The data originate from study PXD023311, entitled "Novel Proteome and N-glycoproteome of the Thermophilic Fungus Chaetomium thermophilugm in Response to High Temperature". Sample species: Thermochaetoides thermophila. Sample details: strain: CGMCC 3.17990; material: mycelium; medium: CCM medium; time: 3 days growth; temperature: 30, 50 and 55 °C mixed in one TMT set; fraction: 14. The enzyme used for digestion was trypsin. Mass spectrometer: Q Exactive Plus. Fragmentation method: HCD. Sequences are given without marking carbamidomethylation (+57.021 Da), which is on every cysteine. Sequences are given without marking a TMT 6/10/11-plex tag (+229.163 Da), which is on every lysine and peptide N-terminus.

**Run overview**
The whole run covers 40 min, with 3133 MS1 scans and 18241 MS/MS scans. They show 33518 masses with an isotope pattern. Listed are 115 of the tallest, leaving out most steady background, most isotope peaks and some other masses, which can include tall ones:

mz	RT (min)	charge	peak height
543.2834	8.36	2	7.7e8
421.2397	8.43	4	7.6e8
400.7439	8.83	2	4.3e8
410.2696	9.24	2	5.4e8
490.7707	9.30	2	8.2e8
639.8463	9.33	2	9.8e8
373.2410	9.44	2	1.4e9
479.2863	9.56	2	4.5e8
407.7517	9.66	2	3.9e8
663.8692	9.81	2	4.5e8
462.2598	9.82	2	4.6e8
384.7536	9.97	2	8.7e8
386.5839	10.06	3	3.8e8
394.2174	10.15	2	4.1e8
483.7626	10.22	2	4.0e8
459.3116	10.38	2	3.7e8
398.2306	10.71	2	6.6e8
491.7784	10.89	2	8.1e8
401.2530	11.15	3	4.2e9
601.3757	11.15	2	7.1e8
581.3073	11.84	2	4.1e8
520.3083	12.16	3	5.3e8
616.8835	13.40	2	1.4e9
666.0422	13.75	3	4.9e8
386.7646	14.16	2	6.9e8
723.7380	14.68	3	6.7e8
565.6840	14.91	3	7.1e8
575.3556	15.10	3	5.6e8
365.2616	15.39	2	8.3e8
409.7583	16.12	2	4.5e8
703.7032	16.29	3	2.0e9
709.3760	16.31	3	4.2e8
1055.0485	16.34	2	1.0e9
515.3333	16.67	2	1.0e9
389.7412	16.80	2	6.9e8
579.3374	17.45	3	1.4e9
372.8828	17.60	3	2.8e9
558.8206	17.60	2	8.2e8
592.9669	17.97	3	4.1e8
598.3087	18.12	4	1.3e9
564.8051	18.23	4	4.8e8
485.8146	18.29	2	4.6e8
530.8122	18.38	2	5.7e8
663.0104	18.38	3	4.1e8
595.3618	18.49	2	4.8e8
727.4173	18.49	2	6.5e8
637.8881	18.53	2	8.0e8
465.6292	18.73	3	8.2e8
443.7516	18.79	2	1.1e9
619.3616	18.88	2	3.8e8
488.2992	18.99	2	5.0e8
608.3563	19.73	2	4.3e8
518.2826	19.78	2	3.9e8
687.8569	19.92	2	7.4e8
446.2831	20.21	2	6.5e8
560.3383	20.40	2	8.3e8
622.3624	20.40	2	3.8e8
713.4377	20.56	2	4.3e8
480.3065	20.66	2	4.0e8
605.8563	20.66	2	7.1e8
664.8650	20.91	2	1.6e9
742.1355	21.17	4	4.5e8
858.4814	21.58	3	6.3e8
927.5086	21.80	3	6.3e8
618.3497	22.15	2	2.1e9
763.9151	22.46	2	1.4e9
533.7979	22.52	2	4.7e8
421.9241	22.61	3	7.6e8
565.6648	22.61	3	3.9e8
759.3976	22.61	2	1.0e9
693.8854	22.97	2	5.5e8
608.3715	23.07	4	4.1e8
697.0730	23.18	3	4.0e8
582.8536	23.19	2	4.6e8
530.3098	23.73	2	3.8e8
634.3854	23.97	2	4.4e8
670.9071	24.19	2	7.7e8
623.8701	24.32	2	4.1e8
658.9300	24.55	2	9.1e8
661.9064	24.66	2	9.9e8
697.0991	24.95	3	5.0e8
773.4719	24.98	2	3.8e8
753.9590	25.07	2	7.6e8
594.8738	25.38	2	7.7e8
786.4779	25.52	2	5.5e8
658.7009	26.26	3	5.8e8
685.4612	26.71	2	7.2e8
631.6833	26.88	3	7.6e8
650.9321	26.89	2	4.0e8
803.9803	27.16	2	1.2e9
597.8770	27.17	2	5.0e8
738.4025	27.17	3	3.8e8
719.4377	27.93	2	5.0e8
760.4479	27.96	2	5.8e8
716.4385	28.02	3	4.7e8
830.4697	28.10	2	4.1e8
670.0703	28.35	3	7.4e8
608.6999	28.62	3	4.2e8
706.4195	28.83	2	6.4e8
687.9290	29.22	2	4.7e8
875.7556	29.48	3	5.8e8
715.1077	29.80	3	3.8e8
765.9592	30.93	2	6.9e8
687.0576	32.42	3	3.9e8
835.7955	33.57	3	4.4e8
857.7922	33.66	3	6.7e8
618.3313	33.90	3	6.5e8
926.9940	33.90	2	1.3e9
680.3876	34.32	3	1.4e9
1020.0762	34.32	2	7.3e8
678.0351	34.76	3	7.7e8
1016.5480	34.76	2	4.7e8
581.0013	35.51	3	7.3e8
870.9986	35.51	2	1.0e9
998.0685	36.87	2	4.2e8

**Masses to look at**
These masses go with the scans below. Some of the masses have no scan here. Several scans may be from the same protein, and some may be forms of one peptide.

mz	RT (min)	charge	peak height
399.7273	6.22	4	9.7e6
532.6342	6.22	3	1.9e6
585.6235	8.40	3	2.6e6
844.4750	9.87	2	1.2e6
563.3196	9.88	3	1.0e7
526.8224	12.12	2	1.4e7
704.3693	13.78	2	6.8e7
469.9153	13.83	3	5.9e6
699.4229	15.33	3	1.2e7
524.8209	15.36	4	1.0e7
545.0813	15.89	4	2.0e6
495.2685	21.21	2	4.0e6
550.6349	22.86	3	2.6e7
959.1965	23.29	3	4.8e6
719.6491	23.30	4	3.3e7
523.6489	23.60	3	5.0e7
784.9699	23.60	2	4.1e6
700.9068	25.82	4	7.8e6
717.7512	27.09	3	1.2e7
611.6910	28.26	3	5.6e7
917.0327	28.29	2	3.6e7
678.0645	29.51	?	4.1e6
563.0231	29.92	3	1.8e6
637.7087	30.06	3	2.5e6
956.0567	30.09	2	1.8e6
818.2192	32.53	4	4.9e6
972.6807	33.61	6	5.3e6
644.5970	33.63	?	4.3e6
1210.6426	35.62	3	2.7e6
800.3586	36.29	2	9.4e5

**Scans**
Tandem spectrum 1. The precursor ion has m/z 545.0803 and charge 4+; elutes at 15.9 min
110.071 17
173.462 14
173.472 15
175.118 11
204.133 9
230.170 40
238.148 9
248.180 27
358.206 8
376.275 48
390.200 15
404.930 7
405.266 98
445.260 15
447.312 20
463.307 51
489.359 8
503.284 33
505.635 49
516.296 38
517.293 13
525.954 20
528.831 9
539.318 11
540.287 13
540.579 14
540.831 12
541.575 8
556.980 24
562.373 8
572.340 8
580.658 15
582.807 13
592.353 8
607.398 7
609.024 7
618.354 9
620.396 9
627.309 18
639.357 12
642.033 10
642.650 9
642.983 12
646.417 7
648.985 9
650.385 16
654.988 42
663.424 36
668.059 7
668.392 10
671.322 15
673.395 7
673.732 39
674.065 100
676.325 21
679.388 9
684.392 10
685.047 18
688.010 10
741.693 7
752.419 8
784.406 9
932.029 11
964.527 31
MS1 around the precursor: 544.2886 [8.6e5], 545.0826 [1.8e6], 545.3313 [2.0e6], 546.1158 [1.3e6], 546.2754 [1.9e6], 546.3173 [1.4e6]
Matches:
#1 KGPKDWDTVSK (confidence 65%)
#2 none of these (confidence 35%)
Protein: Uncharacterized protein (CTHT_0069290, G0SHA3, Chaetomium thermophilum), if the peptide is right
Fragment assignments:
230.17	whole tag
376.28	y1
405.27	b5^3
463.31	y2
505.64	b7^3
539.32	b8^3
540.58	prec-18^4
540.83	prec-17^4
562.37	y3
572.34	b9^3
607.40	b5^2
663.42	y4
964.53	y6

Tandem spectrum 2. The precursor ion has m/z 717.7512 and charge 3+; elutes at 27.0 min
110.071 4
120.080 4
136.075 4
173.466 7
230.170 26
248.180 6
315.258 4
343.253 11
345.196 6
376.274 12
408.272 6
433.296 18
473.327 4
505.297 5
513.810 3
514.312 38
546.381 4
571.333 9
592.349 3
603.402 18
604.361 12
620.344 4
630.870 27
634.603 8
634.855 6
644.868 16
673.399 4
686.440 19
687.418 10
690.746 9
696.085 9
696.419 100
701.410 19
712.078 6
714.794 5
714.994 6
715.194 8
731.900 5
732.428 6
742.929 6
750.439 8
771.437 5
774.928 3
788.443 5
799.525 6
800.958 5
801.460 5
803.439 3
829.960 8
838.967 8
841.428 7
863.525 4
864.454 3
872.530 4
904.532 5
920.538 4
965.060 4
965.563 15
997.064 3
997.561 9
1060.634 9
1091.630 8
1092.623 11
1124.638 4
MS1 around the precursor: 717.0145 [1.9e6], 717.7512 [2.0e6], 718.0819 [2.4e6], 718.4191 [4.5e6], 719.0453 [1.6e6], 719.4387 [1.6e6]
Matches:
#1 DIKPDNFLM[Oxidation]GIGK (confidence 99%)
Protein: non-specific serine/threonine protein kinase (CTHT_0007940, G0RZX2, Chaetomium thermophilum)
Fragment assignments:
120.08	F immonium
230.17	whole tag
345.20	b1
376.27	y1
408.27	b3^2
433.30	y2
514.31	b5^2
546.38	y3
571.33	b6^2
603.40	y4
644.87	b7^2
686.44	y5-64
696.42	prec-64^3
701.41	b8^2
712.08	prec-17^3
750.44	y5
774.93	b9^2
799.53	y6-64
803.44	b10^2
838.97	y11-17^2
863.53	y6
1060.63	y8-64
1124.64	y8

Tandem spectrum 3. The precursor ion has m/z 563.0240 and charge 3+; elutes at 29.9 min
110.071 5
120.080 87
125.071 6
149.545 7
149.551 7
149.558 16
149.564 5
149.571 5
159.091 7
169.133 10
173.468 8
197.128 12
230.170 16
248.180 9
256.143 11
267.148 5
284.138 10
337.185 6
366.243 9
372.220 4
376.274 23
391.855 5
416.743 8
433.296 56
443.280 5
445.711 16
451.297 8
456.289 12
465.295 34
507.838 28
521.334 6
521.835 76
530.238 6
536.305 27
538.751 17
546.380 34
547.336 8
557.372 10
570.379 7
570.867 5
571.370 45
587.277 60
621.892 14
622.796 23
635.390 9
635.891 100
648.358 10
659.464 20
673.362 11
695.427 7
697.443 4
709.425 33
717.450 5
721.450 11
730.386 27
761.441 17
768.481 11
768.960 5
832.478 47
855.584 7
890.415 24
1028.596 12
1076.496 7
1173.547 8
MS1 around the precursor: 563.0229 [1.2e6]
Matches:
#1 M[Oxidation]IGTLAPVILGK (confidence 99%)
Protein: Importin N-terminal domain-containing protein (CTHT_0011710, G0S0Y8, Chaetomium thermophilum)
Fragment assignments:
230.17	whole tag
376.27	y1
433.30	y2
546.38	y3
648.36	b4
659.46	y4
697.44	b5-64
761.44	b5
768.48	b6-64
832.48	b6
855.58	y6
1028.60	b8
Probable co-eluting peptide: SGKPTLVEFFAPWCGHCK (5+), giving y2 536.31, y3 673.36, y4 730.39, y5 890.42, y6 1076.50, y7 1173.55

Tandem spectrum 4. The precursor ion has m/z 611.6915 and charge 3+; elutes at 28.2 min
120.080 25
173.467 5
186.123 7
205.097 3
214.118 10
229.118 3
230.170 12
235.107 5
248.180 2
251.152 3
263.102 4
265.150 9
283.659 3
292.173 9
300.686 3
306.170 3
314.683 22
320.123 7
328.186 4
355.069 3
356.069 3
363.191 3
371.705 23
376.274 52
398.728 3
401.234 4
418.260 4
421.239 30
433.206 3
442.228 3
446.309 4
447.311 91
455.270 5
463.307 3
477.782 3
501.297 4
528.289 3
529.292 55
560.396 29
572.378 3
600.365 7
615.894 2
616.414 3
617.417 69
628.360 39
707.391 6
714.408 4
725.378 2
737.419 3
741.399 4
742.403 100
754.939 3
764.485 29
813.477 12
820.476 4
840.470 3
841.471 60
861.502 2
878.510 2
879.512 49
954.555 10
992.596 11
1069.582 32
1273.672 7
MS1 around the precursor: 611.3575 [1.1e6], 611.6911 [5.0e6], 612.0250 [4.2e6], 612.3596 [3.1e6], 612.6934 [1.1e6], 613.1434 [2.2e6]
Matches:
#1 GNQVNVIDFGLAK (confidence 99%)
Protein: non-specific serine/threonine protein kinase (CTHT_0007940, G0RZX2, Chaetomium thermophilum)
Fragment assignments:
120.08	F immonium
186.12	int(VN-28)
205.10	int(FG)
214.12	int(VN)
229.12	int(ID)
230.17	whole tag
235.11	int(DF-28)
263.10	int(DF)
320.12	int(DFG)
328.19	int(VID)
376.27	y1
401.23	b2
433.21	int(IDFG)
442.23	int(NVID)
447.31	y2
501.30	a3
529.29	b3
560.40	y3
600.37	a4
617.42	y4
628.36	b4
714.41	a5
725.38	b5-17
742.40	b5
764.49	y5
813.48	a6
841.47	b6
861.50	y6-18
879.51	y6
954.56	b7
992.60	y7
1069.58	b8
1273.67	b10

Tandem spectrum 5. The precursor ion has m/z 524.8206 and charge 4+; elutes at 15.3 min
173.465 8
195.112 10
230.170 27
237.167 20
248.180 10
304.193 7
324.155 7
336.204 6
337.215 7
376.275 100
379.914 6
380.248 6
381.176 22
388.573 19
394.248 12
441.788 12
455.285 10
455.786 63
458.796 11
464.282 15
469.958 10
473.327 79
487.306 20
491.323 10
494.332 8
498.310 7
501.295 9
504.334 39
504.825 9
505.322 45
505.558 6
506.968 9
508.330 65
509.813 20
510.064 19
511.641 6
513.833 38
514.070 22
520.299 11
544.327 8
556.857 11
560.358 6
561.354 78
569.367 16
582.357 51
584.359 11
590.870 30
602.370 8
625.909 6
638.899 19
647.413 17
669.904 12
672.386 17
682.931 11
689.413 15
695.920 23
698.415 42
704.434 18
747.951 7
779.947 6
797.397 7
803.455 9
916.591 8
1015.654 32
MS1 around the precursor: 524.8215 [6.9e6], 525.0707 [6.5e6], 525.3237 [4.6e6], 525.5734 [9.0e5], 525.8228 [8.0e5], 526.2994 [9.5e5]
Matches:
#1 KVETVPPEGVEPK (confidence 99%)
Protein: Uncharacterized protein (CTHT_0069290, G0SHA3, Chaetomium thermophilum)
Fragment assignments:
230.17	whole tag
237.17	y2^2
324.16	int(PPE)
376.28	y1
381.18	int(PPEG)
458.80	b4^2
473.33	y2
508.33	b5^2
556.86	b6^2
584.36	y3-18
602.37	y3
669.90	b8^2
689.41	b9-18^2
698.42	b9^2
747.95	b10^2
916.59	b4
1015.65	b5

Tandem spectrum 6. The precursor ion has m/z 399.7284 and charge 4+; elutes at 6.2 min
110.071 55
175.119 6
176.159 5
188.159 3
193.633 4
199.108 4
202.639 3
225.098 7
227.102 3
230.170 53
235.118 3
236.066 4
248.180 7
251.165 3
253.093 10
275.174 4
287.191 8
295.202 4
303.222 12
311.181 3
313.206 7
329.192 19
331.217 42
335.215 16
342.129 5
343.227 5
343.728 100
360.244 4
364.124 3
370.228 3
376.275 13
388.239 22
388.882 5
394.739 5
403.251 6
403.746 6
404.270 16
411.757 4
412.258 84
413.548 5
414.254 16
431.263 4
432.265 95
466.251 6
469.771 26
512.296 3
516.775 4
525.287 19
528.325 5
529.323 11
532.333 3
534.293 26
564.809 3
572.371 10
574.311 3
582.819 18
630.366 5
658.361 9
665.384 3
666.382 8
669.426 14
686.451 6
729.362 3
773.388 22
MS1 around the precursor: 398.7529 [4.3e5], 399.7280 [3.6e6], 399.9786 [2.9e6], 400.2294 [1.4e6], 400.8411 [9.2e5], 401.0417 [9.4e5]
Matches:
#1 TTPEDHPGRK (confidence 99%)
Protein: Uncharacterized protein (CTHT_0069290, G0SHA3, Chaetomium thermophilum)
Fragment assignments:
110.07	H immonium
199.11	int(TP)
225.10	int(DH-28)
227.10	int(PE)
230.17	whole tag
235.12	int(HP)
253.09	int(DH)
275.17	y5^3
295.20	y3^2
303.22	a1
311.18	int(PGR)
331.22	b1
335.22	y4-17^2
342.13	int(PED)
343.73	y4^2
376.28	y1
388.88	y8^3
403.75	y5-17^2
404.27	a2
412.26	y5^2
414.25	b2-18
432.27	b2
469.77	y6^2
525.29	y7-18^2
529.32	b3
534.29	y7^2
572.37	y3-17
574.31	y8-17^2
582.82	y8^2
630.37	a4
658.36	b4
669.43	y4-17
686.45	y4
773.39	b5

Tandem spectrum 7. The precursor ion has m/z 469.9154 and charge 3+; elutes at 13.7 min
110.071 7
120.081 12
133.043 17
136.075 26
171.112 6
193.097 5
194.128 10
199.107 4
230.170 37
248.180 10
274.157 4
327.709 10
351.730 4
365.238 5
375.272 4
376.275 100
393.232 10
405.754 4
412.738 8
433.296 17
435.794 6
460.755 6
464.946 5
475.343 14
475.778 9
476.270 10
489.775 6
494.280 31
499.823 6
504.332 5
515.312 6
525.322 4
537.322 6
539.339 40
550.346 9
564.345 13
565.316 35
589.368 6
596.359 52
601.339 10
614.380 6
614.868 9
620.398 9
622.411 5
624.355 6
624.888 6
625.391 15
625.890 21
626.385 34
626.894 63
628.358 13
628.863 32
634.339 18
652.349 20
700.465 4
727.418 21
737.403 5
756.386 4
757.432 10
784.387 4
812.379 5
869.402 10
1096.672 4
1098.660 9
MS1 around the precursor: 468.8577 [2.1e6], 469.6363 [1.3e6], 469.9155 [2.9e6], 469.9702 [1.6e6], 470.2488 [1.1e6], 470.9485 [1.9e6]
Matches:
#1 YTASCGYK (confidence 99%)
Protein: FAD-binding PCMH-type domain-containing protein (CTHT_0069200, G0SH96, Chaetomium thermophilum)
Fragment assignments:
133.04	C(cam) immonium
136.08	Y immonium
230.17	whole tag
365.24	a1
376.28	y1
393.23	b1
476.27	b2-18
494.28	b2
537.32	a3
539.34	y2
565.32	b3
596.36	y3
624.36	a4
634.34	b4-18
652.35	b4
756.39	y4
784.39	a5
812.38	b5
869.40	b6

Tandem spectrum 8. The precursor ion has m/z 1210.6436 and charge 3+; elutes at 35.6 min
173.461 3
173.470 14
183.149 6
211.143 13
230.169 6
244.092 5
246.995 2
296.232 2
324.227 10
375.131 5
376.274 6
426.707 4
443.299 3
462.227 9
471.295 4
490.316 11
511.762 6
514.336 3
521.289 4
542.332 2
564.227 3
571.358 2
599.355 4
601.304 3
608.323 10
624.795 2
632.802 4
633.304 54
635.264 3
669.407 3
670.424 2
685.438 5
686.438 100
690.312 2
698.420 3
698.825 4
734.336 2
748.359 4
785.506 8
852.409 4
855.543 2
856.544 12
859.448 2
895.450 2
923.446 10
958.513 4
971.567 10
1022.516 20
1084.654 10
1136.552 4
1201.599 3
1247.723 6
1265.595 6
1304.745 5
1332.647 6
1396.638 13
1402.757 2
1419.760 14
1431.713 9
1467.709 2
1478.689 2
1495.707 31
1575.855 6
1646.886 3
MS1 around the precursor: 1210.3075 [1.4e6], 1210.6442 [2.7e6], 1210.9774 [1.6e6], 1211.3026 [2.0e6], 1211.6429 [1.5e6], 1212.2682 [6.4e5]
Matches: not identified

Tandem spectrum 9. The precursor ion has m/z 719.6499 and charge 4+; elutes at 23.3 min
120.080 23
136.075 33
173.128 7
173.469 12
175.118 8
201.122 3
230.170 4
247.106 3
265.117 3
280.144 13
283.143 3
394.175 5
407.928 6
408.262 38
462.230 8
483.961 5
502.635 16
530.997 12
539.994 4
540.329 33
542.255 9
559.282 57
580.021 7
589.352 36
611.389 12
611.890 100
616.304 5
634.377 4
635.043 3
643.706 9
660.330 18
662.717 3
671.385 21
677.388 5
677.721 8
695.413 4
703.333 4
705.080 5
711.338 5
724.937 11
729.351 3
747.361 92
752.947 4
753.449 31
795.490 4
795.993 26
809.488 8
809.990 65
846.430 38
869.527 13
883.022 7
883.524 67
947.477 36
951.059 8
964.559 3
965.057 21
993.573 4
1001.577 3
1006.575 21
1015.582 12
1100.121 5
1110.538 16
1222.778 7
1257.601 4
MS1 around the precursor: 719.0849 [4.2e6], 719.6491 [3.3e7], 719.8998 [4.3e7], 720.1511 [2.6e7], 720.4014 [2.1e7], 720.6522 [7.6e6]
Matches:
#1 KKYDPEGLFYTVSTPGTER (confidence 99%)
Protein: FAD-binding PCMH-type domain-containing protein (CTHT_0069200, G0SH96, Chaetomium thermophilum)
Fragment assignments:
120.08	F immonium
136.08	Y immonium
173.13	int(TV-28)
175.12	y1
201.12	int(TV)
230.17	whole tag
247.11	int(YT-18)
265.12	int(YT)
280.14	y5^2
408.26	b4^3
462.23	y4
502.64	b7^3
540.33	b8^3
542.26	y5-17
559.28	y5
589.35	b9^3
611.89	b4^2
643.71	b10^3
660.33	y6
677.39	b11^3
677.72	b11^3 iso1
724.94	b6^2
729.35	y7-18
747.36	y7
753.45	b7^2
809.99	b8^2
846.43	y8
883.52	b9^2
947.48	y9
965.06	b10^2
1006.58	b11-18^2
1015.58	b11^2
1100.12	b13-17^2
1110.54	y10
1222.78	b4
1257.60	y11

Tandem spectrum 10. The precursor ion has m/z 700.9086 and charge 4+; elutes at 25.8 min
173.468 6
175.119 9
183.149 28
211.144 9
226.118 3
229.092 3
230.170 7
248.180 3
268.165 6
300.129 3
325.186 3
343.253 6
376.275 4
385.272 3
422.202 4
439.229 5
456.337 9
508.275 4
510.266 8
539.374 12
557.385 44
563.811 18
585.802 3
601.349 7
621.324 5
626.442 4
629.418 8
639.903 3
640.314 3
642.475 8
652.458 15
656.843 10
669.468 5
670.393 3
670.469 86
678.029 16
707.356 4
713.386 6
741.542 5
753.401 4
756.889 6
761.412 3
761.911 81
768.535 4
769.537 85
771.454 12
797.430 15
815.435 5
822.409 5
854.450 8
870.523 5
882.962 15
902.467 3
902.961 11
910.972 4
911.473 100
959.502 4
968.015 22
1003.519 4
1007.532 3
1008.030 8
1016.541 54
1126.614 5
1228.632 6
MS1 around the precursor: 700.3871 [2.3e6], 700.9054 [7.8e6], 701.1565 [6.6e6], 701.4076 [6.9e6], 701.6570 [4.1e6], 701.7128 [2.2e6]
Matches:
#1 LITIVPIGGNAPLADKEEAQHR (confidence 99%)
Protein: FAD-binding PCMH-type domain-containing protein (CTHT_0069200, G0SH96, Chaetomium thermophilum)
Fragment assignments:
175.12	y1
183.15	int(PI-28)
211.14	int(PI)
229.09	int(GGN)
230.17	whole tag
268.17	int(PIG)
300.13	int(GGNA)
325.19	int(PIGG)
343.25	b1
439.23	int(PIGGN)
456.34	b2
508.28	y11^3
510.27	int(PIGGNA)
539.37	b3-18
557.39	b3
563.81	y7^2
621.32	y8^2
640.31	y5
642.48	a4
652.46	b4-18
656.84	y9^2
670.47	b4
678.03	y17^3
713.39	y10^2
741.54	a5
753.40	y11-17^2
761.91	y11^2
769.54	b5
797.43	y12^2
854.45	y13^2
882.96	y14^2
902.47	y15-18^2
902.96	y15-17^2
911.47	y15^2
959.50	y16-17^2
968.02	y16^2
1007.53	y17-18^2
1008.03	y17-17^2
1016.54	y17^2
1126.61	y7

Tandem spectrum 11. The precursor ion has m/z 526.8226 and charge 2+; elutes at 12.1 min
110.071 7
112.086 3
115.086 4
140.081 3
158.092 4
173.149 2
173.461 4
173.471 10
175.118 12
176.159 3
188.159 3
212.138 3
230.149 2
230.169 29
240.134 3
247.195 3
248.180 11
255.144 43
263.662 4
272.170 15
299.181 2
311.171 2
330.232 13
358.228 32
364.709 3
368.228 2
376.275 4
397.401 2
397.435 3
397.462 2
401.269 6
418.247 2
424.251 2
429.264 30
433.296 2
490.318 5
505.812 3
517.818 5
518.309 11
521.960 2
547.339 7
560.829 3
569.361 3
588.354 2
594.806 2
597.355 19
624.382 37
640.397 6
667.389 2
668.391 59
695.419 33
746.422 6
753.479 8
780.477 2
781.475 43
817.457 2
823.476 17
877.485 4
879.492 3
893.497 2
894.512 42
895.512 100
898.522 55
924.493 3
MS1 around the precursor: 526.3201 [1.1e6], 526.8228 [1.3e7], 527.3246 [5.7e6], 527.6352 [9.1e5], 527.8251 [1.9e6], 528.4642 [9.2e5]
Matches:
#1 QAPAALPR (confidence 99%)
Protein: non-specific serine/threonine protein kinase (CTHT_0007940, G0RZX2, Chaetomium thermophilum)
Fragment assignments:
112.09	R-17 immonium
158.09	y1-17
175.12	y1
230.17	whole tag
240.13	int(APA)
255.14	y2-17
272.17	y2
311.17	int(APAA)
330.23	a1
358.23	b1
368.23	y3-17
401.27	a2
429.26	b2
517.82	prec-18^2
518.31	prec-17^2
569.36	a4
597.36	b4
624.38	y6
640.40	a5
668.39	b5
695.42	y7
753.48	a6
781.48	b6
Probable co-eluting peptide: TSLGTGAGGTGGGK (3+), giving y1 376.28, b2 418.25, y2 433.30, y3 490.32, y4 547.34, b4 588.35, b6 746.42, b7 817.46

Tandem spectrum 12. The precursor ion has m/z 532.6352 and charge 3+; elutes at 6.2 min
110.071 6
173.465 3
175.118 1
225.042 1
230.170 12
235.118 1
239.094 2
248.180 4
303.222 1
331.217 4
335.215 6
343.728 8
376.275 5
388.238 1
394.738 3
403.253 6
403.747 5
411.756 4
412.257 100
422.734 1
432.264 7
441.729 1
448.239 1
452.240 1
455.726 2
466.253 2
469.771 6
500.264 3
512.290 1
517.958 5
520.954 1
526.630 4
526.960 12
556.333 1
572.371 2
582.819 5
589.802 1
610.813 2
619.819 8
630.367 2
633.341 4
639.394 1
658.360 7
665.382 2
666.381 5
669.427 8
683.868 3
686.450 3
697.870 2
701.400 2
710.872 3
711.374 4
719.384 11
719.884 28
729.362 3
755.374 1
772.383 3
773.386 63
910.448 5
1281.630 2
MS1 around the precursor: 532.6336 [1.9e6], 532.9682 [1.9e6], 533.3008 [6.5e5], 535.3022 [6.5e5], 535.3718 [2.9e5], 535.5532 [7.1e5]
Same neutral mass as scan 6, in a different charge state and at about the same time. The peaks in common include that scan's b4, b5, y1, y4, y4^2, y5^2, y6^2 and y8^2.
Matches:
#1 TTPEDHPGRK (confidence 99%)
Protein: Uncharacterized protein (CTHT_0069290, G0SHA3, Chaetomium thermophilum)
Fragment assignments:
110.07	H immonium
230.17	whole tag
235.12	int(HP)
303.22	a1
331.22	b1
335.22	y4-17^2
343.73	y4^2
376.28	y1
403.75	y5-17^2
412.26	y5^2
432.26	b2
448.24	int(HPGR)
455.73	b6^2
469.77	y6^2
526.63	prec-18^3
526.96	prec-17^3
572.37	y3-17
582.82	y8^2
610.81	b9^2
630.37	a4
633.34	y9^2
658.36	b4
669.43	y4-17
686.45	y4
755.37	b5-18
773.39	b5
910.45	b6

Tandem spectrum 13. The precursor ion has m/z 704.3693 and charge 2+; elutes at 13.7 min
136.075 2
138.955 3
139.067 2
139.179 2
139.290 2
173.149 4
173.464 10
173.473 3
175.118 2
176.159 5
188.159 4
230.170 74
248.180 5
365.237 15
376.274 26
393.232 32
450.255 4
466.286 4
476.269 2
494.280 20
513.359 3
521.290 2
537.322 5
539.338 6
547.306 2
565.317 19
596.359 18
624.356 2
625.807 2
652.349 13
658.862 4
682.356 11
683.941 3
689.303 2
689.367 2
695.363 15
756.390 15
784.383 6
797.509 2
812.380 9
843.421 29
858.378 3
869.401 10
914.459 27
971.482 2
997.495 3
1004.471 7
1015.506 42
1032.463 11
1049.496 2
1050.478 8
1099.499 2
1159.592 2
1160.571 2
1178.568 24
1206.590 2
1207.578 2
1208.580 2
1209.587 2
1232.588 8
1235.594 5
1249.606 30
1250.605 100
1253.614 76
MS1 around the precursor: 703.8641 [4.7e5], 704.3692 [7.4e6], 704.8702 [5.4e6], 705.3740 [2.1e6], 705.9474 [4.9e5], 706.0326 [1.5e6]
Same neutral mass as scan 7, in a different charge state and at about the same time. The peaks in common include that scan's b3, b4, b5, b6, y1, y2, y3 and y4.
Matches:
#1 YTASCGYK (confidence 99%)
Protein: FAD-binding PCMH-type domain-containing protein (CTHT_0069200, G0SH96, Chaetomium thermophilum)
Fragment assignments:
136.08	Y immonium
230.17	whole tag
365.24	a1
376.27	y1
393.23	b1
466.29	a2
476.27	b2-18
494.28	b2
537.32	a3
539.34	y2
547.31	b3-18
565.32	b3
596.36	y3
624.36	a4
652.35	b4
695.36	prec-18^2
756.39	y4
784.38	a5
812.38	b5
843.42	y5
869.40	b6
914.46	y6
997.50	y7-18
1004.47	a7
1015.51	y7
1032.46	b7

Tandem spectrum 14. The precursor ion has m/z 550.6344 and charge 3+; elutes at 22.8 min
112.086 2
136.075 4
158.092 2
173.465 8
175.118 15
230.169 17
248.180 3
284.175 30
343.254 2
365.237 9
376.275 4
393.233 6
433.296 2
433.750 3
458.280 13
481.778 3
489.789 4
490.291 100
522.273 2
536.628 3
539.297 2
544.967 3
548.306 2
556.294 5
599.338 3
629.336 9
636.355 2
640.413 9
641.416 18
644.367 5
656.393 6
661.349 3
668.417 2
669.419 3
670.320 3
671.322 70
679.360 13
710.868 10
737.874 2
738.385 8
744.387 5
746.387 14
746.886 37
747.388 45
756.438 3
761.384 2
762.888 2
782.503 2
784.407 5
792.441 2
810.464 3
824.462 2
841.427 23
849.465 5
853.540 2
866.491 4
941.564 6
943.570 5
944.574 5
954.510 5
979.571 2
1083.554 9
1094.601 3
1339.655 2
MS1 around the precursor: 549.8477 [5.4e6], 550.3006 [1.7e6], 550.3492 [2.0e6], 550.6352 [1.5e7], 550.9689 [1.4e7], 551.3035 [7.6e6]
Matches: unidentified

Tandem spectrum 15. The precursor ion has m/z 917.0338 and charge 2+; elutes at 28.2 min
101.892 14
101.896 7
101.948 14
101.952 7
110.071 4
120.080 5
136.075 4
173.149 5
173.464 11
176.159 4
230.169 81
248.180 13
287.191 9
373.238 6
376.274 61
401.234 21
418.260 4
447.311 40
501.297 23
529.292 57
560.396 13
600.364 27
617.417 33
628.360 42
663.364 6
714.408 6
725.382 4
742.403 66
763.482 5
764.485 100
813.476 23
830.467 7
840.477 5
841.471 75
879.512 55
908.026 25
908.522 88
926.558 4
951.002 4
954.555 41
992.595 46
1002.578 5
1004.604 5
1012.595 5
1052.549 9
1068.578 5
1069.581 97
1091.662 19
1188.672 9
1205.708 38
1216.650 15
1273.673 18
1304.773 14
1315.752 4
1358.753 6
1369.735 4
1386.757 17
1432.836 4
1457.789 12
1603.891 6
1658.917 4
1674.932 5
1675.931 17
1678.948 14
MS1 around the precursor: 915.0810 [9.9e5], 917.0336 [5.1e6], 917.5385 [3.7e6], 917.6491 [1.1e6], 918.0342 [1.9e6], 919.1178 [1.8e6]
The same neutral mass as scan 4, in a different charge state and at about the same time. The peaks in common include that scan's b10, y1, y2, y3, y4, y5, y6 and y7.
Matches:
#1 GNQVNVIDFGLAK (confidence 99%)
Protein: non-specific serine/threonine protein kinase (CTHT_0007940, G0RZX2, Chaetomium thermophilum)
Fragment assignments:
120.08	F immonium
230.17	whole tag
287.19	b1
373.24	a2
376.27	y1
401.23	b2
447.31	y2
501.30	a3
529.29	b3
560.40	y3
600.36	a4
617.42	y4
628.36	b4
714.41	a5
725.38	b5-17
742.40	b5
764.49	y5
813.48	a6
841.47	b6
879.51	y6
908.03	prec-18^2
908.52	prec-17^2
926.56	a7
954.56	b7
992.60	y7
1052.55	b8-17
1069.58	b8
1091.66	y8
1188.67	y9-17
1205.71	y9
1216.65	b9
1273.67	b10
1304.77	y10
1358.75	a11
1369.74	b11-17
1386.76	b11
1432.84	y11
1457.79	b12

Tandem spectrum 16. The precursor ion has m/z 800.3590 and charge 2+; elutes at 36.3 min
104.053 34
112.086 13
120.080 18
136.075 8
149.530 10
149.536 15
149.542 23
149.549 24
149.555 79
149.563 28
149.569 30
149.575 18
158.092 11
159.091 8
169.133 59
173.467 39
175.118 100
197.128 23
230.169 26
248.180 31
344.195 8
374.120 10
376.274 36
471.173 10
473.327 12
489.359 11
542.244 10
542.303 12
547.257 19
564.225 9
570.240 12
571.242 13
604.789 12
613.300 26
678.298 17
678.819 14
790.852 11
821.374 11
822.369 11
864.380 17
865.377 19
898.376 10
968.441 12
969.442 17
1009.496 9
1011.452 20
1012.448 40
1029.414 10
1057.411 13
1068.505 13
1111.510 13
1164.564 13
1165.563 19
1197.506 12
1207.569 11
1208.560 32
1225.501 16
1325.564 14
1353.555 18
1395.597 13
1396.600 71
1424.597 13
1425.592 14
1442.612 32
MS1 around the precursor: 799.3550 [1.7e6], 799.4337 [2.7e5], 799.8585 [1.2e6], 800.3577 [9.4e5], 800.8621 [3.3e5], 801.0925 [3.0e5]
Matches: none found

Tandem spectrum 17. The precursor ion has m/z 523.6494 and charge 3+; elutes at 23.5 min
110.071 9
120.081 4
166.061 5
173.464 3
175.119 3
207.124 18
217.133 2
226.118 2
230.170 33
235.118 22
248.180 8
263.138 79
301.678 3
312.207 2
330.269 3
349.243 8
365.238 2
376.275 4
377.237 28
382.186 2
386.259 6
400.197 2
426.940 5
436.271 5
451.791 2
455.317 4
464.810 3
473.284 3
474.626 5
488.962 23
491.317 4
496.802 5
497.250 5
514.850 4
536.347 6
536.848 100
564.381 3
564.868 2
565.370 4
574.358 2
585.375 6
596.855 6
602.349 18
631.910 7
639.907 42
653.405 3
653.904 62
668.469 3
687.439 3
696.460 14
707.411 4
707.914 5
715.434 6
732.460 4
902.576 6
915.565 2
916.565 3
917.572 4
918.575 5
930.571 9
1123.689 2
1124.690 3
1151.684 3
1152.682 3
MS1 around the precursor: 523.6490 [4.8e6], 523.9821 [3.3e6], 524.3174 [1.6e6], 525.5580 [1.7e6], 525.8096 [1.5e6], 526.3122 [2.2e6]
Matches:
#1 FPQIKPHPF (confidence 99%)
Protein: Glycogen synthase kinase 3-like protein (CTHT_0061960, G0SE04, Chaetomium thermophilum)
Fragment assignments:
110.07	H immonium
120.08	F immonium
207.12	int(PH-28)
226.12	int(PQ)
230.17	whole tag
235.12	int(PH)
263.14	y2
349.24	a1
377.24	b1
382.19	y3-18
400.20	y3
455.32	int(KP)
497.25	y4
536.85	b5^2
574.36	a3
585.38	b6^2
596.86	y8^2
602.35	b3
653.90	b7^2
687.44	a4
696.46	int(PQIK)
715.43	b4
930.57	int(PQIKPH)

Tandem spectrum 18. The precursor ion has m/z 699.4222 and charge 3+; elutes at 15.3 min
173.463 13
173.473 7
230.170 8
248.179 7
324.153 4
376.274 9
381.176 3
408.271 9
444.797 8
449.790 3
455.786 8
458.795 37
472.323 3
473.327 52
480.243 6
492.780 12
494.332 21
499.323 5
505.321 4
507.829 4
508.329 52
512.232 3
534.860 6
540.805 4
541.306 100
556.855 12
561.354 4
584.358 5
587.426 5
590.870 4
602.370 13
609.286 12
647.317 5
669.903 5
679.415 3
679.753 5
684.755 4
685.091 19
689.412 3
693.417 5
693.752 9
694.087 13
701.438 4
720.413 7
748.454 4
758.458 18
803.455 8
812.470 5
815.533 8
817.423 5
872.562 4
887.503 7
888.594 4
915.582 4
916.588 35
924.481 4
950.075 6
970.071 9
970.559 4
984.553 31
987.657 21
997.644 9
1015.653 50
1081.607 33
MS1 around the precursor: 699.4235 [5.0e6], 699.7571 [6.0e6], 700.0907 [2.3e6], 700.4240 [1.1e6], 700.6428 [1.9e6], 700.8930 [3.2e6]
Same neutral mass as scan 5, in a different charge state and at about the same time. The peaks in common include scan 5's b4^2, b5, b5^2, b6^2, b8^2, y1, y2 and y3.
Matches:
#1 KVETVPPEGVEPK (confidence 99%)
Protein: Uncharacterized protein (CTHT_0069290, G0SHA3, Chaetomium thermophilum)
Fragment assignments:
230.17	whole tag
324.15	int(PPE)
376.27	y1
381.18	int(PPEG)
408.27	b3^2
449.79	b4-18^2
458.80	b4^2
473.33	y2
480.24	int(PPEGV)
492.78	y7^2
499.32	b5-18^2
508.33	b5^2
512.23	int(PEGVE)
541.31	y8^2
556.86	b6^2
584.36	y3-18
587.43	b1
602.37	y3
609.29	int(PPEGVE)
669.90	b8^2
689.41	b9-18^2
693.42	prec-18^3
693.75	prec-17^3
694.09	prec-17^3 iso1
701.44	y4
758.46	y5
812.47	b11^2
815.53	b3
887.50	y6
888.59	a4
916.59	b4
984.55	y7
987.66	a5
997.64	b5-18
1015.65	b5
1081.61	y8

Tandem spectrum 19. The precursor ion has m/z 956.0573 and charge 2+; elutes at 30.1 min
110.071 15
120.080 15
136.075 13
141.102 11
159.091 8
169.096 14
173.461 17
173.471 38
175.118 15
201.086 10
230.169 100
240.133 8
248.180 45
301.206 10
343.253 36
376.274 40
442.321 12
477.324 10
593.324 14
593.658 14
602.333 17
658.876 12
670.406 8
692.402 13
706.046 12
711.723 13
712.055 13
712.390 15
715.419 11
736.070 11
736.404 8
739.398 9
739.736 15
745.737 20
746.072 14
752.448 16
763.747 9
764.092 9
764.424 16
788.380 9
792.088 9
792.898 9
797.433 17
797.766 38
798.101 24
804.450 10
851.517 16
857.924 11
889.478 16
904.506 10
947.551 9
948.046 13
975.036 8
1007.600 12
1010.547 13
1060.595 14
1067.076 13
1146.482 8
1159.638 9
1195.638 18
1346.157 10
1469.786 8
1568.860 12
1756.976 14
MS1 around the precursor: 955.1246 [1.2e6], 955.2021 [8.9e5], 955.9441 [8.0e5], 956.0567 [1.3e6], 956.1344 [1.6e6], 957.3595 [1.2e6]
Matches:
#1 IVGNGSFGVVFQTK (confidence 99%)
Protein: Glycogen synthase kinase 3-like protein (CTHT_0061960, G0SE04, Chaetomium thermophilum)
Fragment assignments:
120.08	F immonium
230.17	whole tag
343.25	b1
376.27	y1
442.32	b2
477.32	y2
670.41	b5
752.45	y4
851.52	y5
904.51	b7
947.55	prec-17^2
948.05	prec-17^2 iso1
1007.60	y7
1060.60	b9
1469.79	y12
1568.86	y13

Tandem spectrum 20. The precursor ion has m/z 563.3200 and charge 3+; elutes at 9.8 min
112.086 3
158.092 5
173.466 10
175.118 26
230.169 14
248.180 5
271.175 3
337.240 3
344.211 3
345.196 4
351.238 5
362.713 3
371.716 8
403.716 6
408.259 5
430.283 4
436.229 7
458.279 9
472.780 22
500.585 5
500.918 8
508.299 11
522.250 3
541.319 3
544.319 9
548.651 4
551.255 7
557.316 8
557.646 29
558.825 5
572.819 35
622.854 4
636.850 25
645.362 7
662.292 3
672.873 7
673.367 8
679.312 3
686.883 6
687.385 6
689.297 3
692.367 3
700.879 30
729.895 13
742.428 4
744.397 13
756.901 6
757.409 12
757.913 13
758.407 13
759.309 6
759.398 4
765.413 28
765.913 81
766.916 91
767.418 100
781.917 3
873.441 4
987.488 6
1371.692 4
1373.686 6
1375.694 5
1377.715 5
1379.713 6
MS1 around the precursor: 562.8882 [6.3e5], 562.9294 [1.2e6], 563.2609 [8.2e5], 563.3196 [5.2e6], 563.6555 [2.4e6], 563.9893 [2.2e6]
Matches:
#1 NKNEAEQQLR (confidence 99%)
Protein: Putative GATA zinc finger protein (CTHT_0039030, G0S3V6, Chaetomium thermophilum)
Fragment assignments:
112.09	R-17 immonium
158.09	y1-17
175.12	y1
230.17	whole tag
271.18	y2-17
344.21	b1
351.24	b2^2
408.26	b3^2
472.78	b4^2
508.30	b5^2
544.32	y4
557.32	prec-18^3
557.65	prec-17^3
572.82	b6^2
636.85	b7^2
672.87	y9^2
673.37	y5
692.37	b8-17^2
700.88	b8^2
744.40	y6
873.44	y7
987.49	y8

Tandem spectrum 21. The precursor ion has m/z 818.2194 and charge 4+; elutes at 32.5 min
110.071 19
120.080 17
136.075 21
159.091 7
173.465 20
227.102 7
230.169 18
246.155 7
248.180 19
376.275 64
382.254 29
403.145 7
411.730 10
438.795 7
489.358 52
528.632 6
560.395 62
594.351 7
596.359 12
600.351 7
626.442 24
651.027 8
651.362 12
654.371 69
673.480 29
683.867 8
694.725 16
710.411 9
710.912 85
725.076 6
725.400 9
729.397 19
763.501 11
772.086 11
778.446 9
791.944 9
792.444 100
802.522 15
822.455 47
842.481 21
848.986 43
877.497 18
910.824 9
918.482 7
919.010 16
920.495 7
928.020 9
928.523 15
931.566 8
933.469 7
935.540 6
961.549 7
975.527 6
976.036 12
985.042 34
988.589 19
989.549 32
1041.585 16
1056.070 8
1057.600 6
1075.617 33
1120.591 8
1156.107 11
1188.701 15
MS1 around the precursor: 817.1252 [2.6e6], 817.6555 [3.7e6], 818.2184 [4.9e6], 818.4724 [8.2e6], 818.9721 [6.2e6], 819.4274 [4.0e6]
Matches:
#1 KIGSGSFGDIYLGTNIISGEEIAIK (confidence 99%)
Protein: non-specific serine/threonine protein kinase (CTHT_0007940, G0RZX2, Chaetomium thermophilum)
Fragment assignments:
120.08	F immonium
136.08	Y immonium
230.17	whole tag
376.28	y1
403.15	int(SGEE)
489.36	y2
560.40	y3
654.37	b9^2
673.48	y4
710.91	b10^2
778.45	y13-18^2
792.44	b11^2
802.52	y5
848.99	b12^2
877.50	b13^2
919.01	b14-18^2
928.02	b14^2
928.52	b14^2 iso1
931.57	y6
976.04	b15-18^2
985.04	b15^2
988.59	y7
1041.59	b16^2
1057.60	y8-18
1075.62	y8
1188.70	y9

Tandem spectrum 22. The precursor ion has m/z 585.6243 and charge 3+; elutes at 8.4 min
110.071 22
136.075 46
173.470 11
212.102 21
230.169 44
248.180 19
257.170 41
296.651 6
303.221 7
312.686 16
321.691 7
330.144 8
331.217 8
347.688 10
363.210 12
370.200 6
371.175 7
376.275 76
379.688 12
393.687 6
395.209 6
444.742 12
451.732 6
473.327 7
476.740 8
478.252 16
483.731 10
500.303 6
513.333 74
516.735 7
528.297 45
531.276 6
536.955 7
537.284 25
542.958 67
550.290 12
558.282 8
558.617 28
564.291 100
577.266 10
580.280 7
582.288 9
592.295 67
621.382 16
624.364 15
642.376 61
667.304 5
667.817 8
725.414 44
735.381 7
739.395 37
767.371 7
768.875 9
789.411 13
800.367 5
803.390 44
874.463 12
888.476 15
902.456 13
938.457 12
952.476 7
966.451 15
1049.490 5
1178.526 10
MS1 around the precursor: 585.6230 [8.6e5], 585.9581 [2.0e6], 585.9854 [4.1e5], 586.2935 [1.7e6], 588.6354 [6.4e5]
Matches:
#1 TM[Oxidation]NPNYM[Oxidation]EHK (confidence 99%)
Protein: Glycogen synthase kinase 3-like protein (CTHT_0061960, G0SE04, Chaetomium thermophilum)
Fragment assignments:
110.07	H immonium
136.08	Y immonium
212.10	int(NP)
230.17	whole tag
257.17	y2^2
303.22	a1
312.69	y3-18^2
321.69	y3^2
331.22	b1
363.21	y4-64^2
376.28	y1
395.21	y4^2
444.74	y5-64^2
476.74	y5^2
478.25	b2
513.33	y2
528.30	b3-64
550.29	y7-64^2
564.29	prec-64^3
582.29	y7^2
592.30	b3
624.36	y3-18
642.38	y3
725.41	y4-64
739.40	b5-64
789.41	y4
803.39	b5
888.48	y5-64
902.46	b6-64
938.46	a6
952.48	y5
966.45	b6
1049.49	y6-17
1178.53	b8-64

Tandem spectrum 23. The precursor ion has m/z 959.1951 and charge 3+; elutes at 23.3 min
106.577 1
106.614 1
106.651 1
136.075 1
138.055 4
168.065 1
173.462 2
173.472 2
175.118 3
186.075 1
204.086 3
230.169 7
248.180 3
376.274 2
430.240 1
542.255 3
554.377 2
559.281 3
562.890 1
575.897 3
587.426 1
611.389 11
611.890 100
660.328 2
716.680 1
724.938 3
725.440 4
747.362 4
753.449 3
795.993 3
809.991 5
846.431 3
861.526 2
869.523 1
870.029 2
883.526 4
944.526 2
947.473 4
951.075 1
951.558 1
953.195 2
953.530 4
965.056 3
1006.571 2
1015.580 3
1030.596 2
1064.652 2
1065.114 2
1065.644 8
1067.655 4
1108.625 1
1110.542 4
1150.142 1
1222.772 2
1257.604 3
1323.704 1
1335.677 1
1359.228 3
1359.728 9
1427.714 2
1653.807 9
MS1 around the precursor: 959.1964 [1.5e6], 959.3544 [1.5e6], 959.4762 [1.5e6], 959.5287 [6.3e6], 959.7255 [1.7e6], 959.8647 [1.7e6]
The same neutral mass as scan 9, at another charge and at about the same time. Recurring here: scan 9's y1, y5, y6, y7, y8, y9, y10 and y11.
Matches:
#1 KKYDPEGLFYTVSTPGTER (confidence 99%)
Protein: FAD-binding PCMH-type domain-containing protein (CTHT_0069200, G0SH96, Chaetomium thermophilum)
Fragment assignments:
136.08	Y immonium
175.12	y1
230.17	whole tag
542.26	y5-17
554.38	b3^2
559.28	y5
587.43	b1
611.89	b4^2
660.33	y6
724.94	b6^2
725.44	b6^2 iso1
747.36	y7
753.45	b7^2
809.99	b8^2
846.43	y8
883.53	b9^2
947.47	y9
953.20	prec-18^3
953.53	prec-18^3 iso1
965.06	b10^2
1006.57	b11-18^2
1015.58	b11^2
1065.11	b12^2
1108.63	b13^2
1110.54	y10
1150.14	b14-18^2
1222.77	b4
1257.60	y11
1427.71	y13
1653.81	y15

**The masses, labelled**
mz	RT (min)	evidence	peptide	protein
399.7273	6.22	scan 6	TTPEDHPGRK	Uncharacterized protein (G0SHA3)
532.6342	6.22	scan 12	TTPEDHPGRK	Uncharacterized protein (G0SHA3)
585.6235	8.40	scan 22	TM[Oxidation]NPNYM[Oxidation]EHK	Glycogen synthase kinase 3-like protein (G0SE04)
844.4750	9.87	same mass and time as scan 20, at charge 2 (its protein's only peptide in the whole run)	NKNEAEQQLR	Putative GATA zinc finger protein (G0S3V6) (rests on one peptide)
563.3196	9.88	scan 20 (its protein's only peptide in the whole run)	NKNEAEQQLR	Putative GATA zinc finger protein (G0S3V6) (rests on one peptide)
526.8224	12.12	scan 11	QAPAALPR	non-specific serine/threonine protein kinase (G0RZX2)
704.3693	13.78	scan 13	YTASCGYK	FAD-binding PCMH-type domain-containing protein (G0SH96)
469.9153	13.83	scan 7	YTASCGYK	FAD-binding PCMH-type domain-containing protein (G0SH96)
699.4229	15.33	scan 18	KVETVPPEGVEPK	Uncharacterized protein (G0SHA3)
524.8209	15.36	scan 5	KVETVPPEGVEPK	Uncharacterized protein (G0SHA3)
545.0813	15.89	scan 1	KGPKDWDTVSK (uncertain)	Uncharacterized protein (G0SHA3), if the peptide is right
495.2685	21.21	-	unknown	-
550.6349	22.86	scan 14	unknown	-
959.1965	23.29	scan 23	KKYDPEGLFYTVSTPGTER	FAD-binding PCMH-type domain-containing protein (G0SH96)
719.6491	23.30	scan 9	KKYDPEGLFYTVSTPGTER	FAD-binding PCMH-type domain-containing protein (G0SH96)
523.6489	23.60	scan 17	FPQIKPHPF	Glycogen synthase kinase 3-like protein (G0SE04)
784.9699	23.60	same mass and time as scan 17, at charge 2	FPQIKPHPF	Glycogen synthase kinase 3-like protein (G0SE04)
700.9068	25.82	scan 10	LITIVPIGGNAPLADKEEAQHR	FAD-binding PCMH-type domain-containing protein (G0SH96)
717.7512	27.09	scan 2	DIKPDNFLM[Oxidation]GIGK	non-specific serine/threonine protein kinase (G0RZX2)
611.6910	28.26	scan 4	GNQVNVIDFGLAK	non-specific serine/threonine protein kinase (G0RZX2)
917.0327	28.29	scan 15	GNQVNVIDFGLAK	non-specific serine/threonine protein kinase (G0RZX2)
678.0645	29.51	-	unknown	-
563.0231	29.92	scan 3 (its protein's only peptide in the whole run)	M[Oxidation]IGTLAPVILGK	Importin N-terminal domain-containing protein (G0S0Y8) (rests on one peptide)
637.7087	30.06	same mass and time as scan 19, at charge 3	IVGNGSFGVVFQTK	Glycogen synthase kinase 3-like protein (G0SE04)
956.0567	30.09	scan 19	IVGNGSFGVVFQTK	Glycogen synthase kinase 3-like protein (G0SE04)
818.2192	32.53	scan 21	KIGSGSFGDIYLGTNIISGEEIAIK	non-specific serine/threonine protein kinase (G0RZX2)
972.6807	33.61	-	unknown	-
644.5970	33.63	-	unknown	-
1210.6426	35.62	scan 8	unknown	-
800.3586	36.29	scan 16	unknown	-

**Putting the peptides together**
- Scans 2, 4, 11, 15 and 21: 4 peptides of non-specific serine/threonine protein kinase (CTHT_0007940, G0RZX2, Chaetomium thermophilum). These scans cover residues 25-49, 139-151, 153-165 and 339-346 of its 389 residues.
- Scans 5, 6, 12 and 18: 2 peptides of Uncharacterized protein (CTHT_0069290, G0SHA3, Chaetomium thermophilum). These scans cover residues 190-199 and 463-475 of its 479 residues. Scan 1 may belong here too.
- Scans 7, 9, 10, 13 and 23: 3 peptides of FAD-binding PCMH-type domain-containing protein (CTHT_0069200, G0SH96, Chaetomium thermophilum). These scans cover residues 208-215, 503-524 and 571-589 of its 603 residues.
- Scans 17, 19 and 22: 3 peptides of Glycogen synthase kinase 3-like protein (CTHT_0061960, G0SE04, Chaetomium thermophilum). These scans cover residues 40-53 and 262-280 of its 394 residues.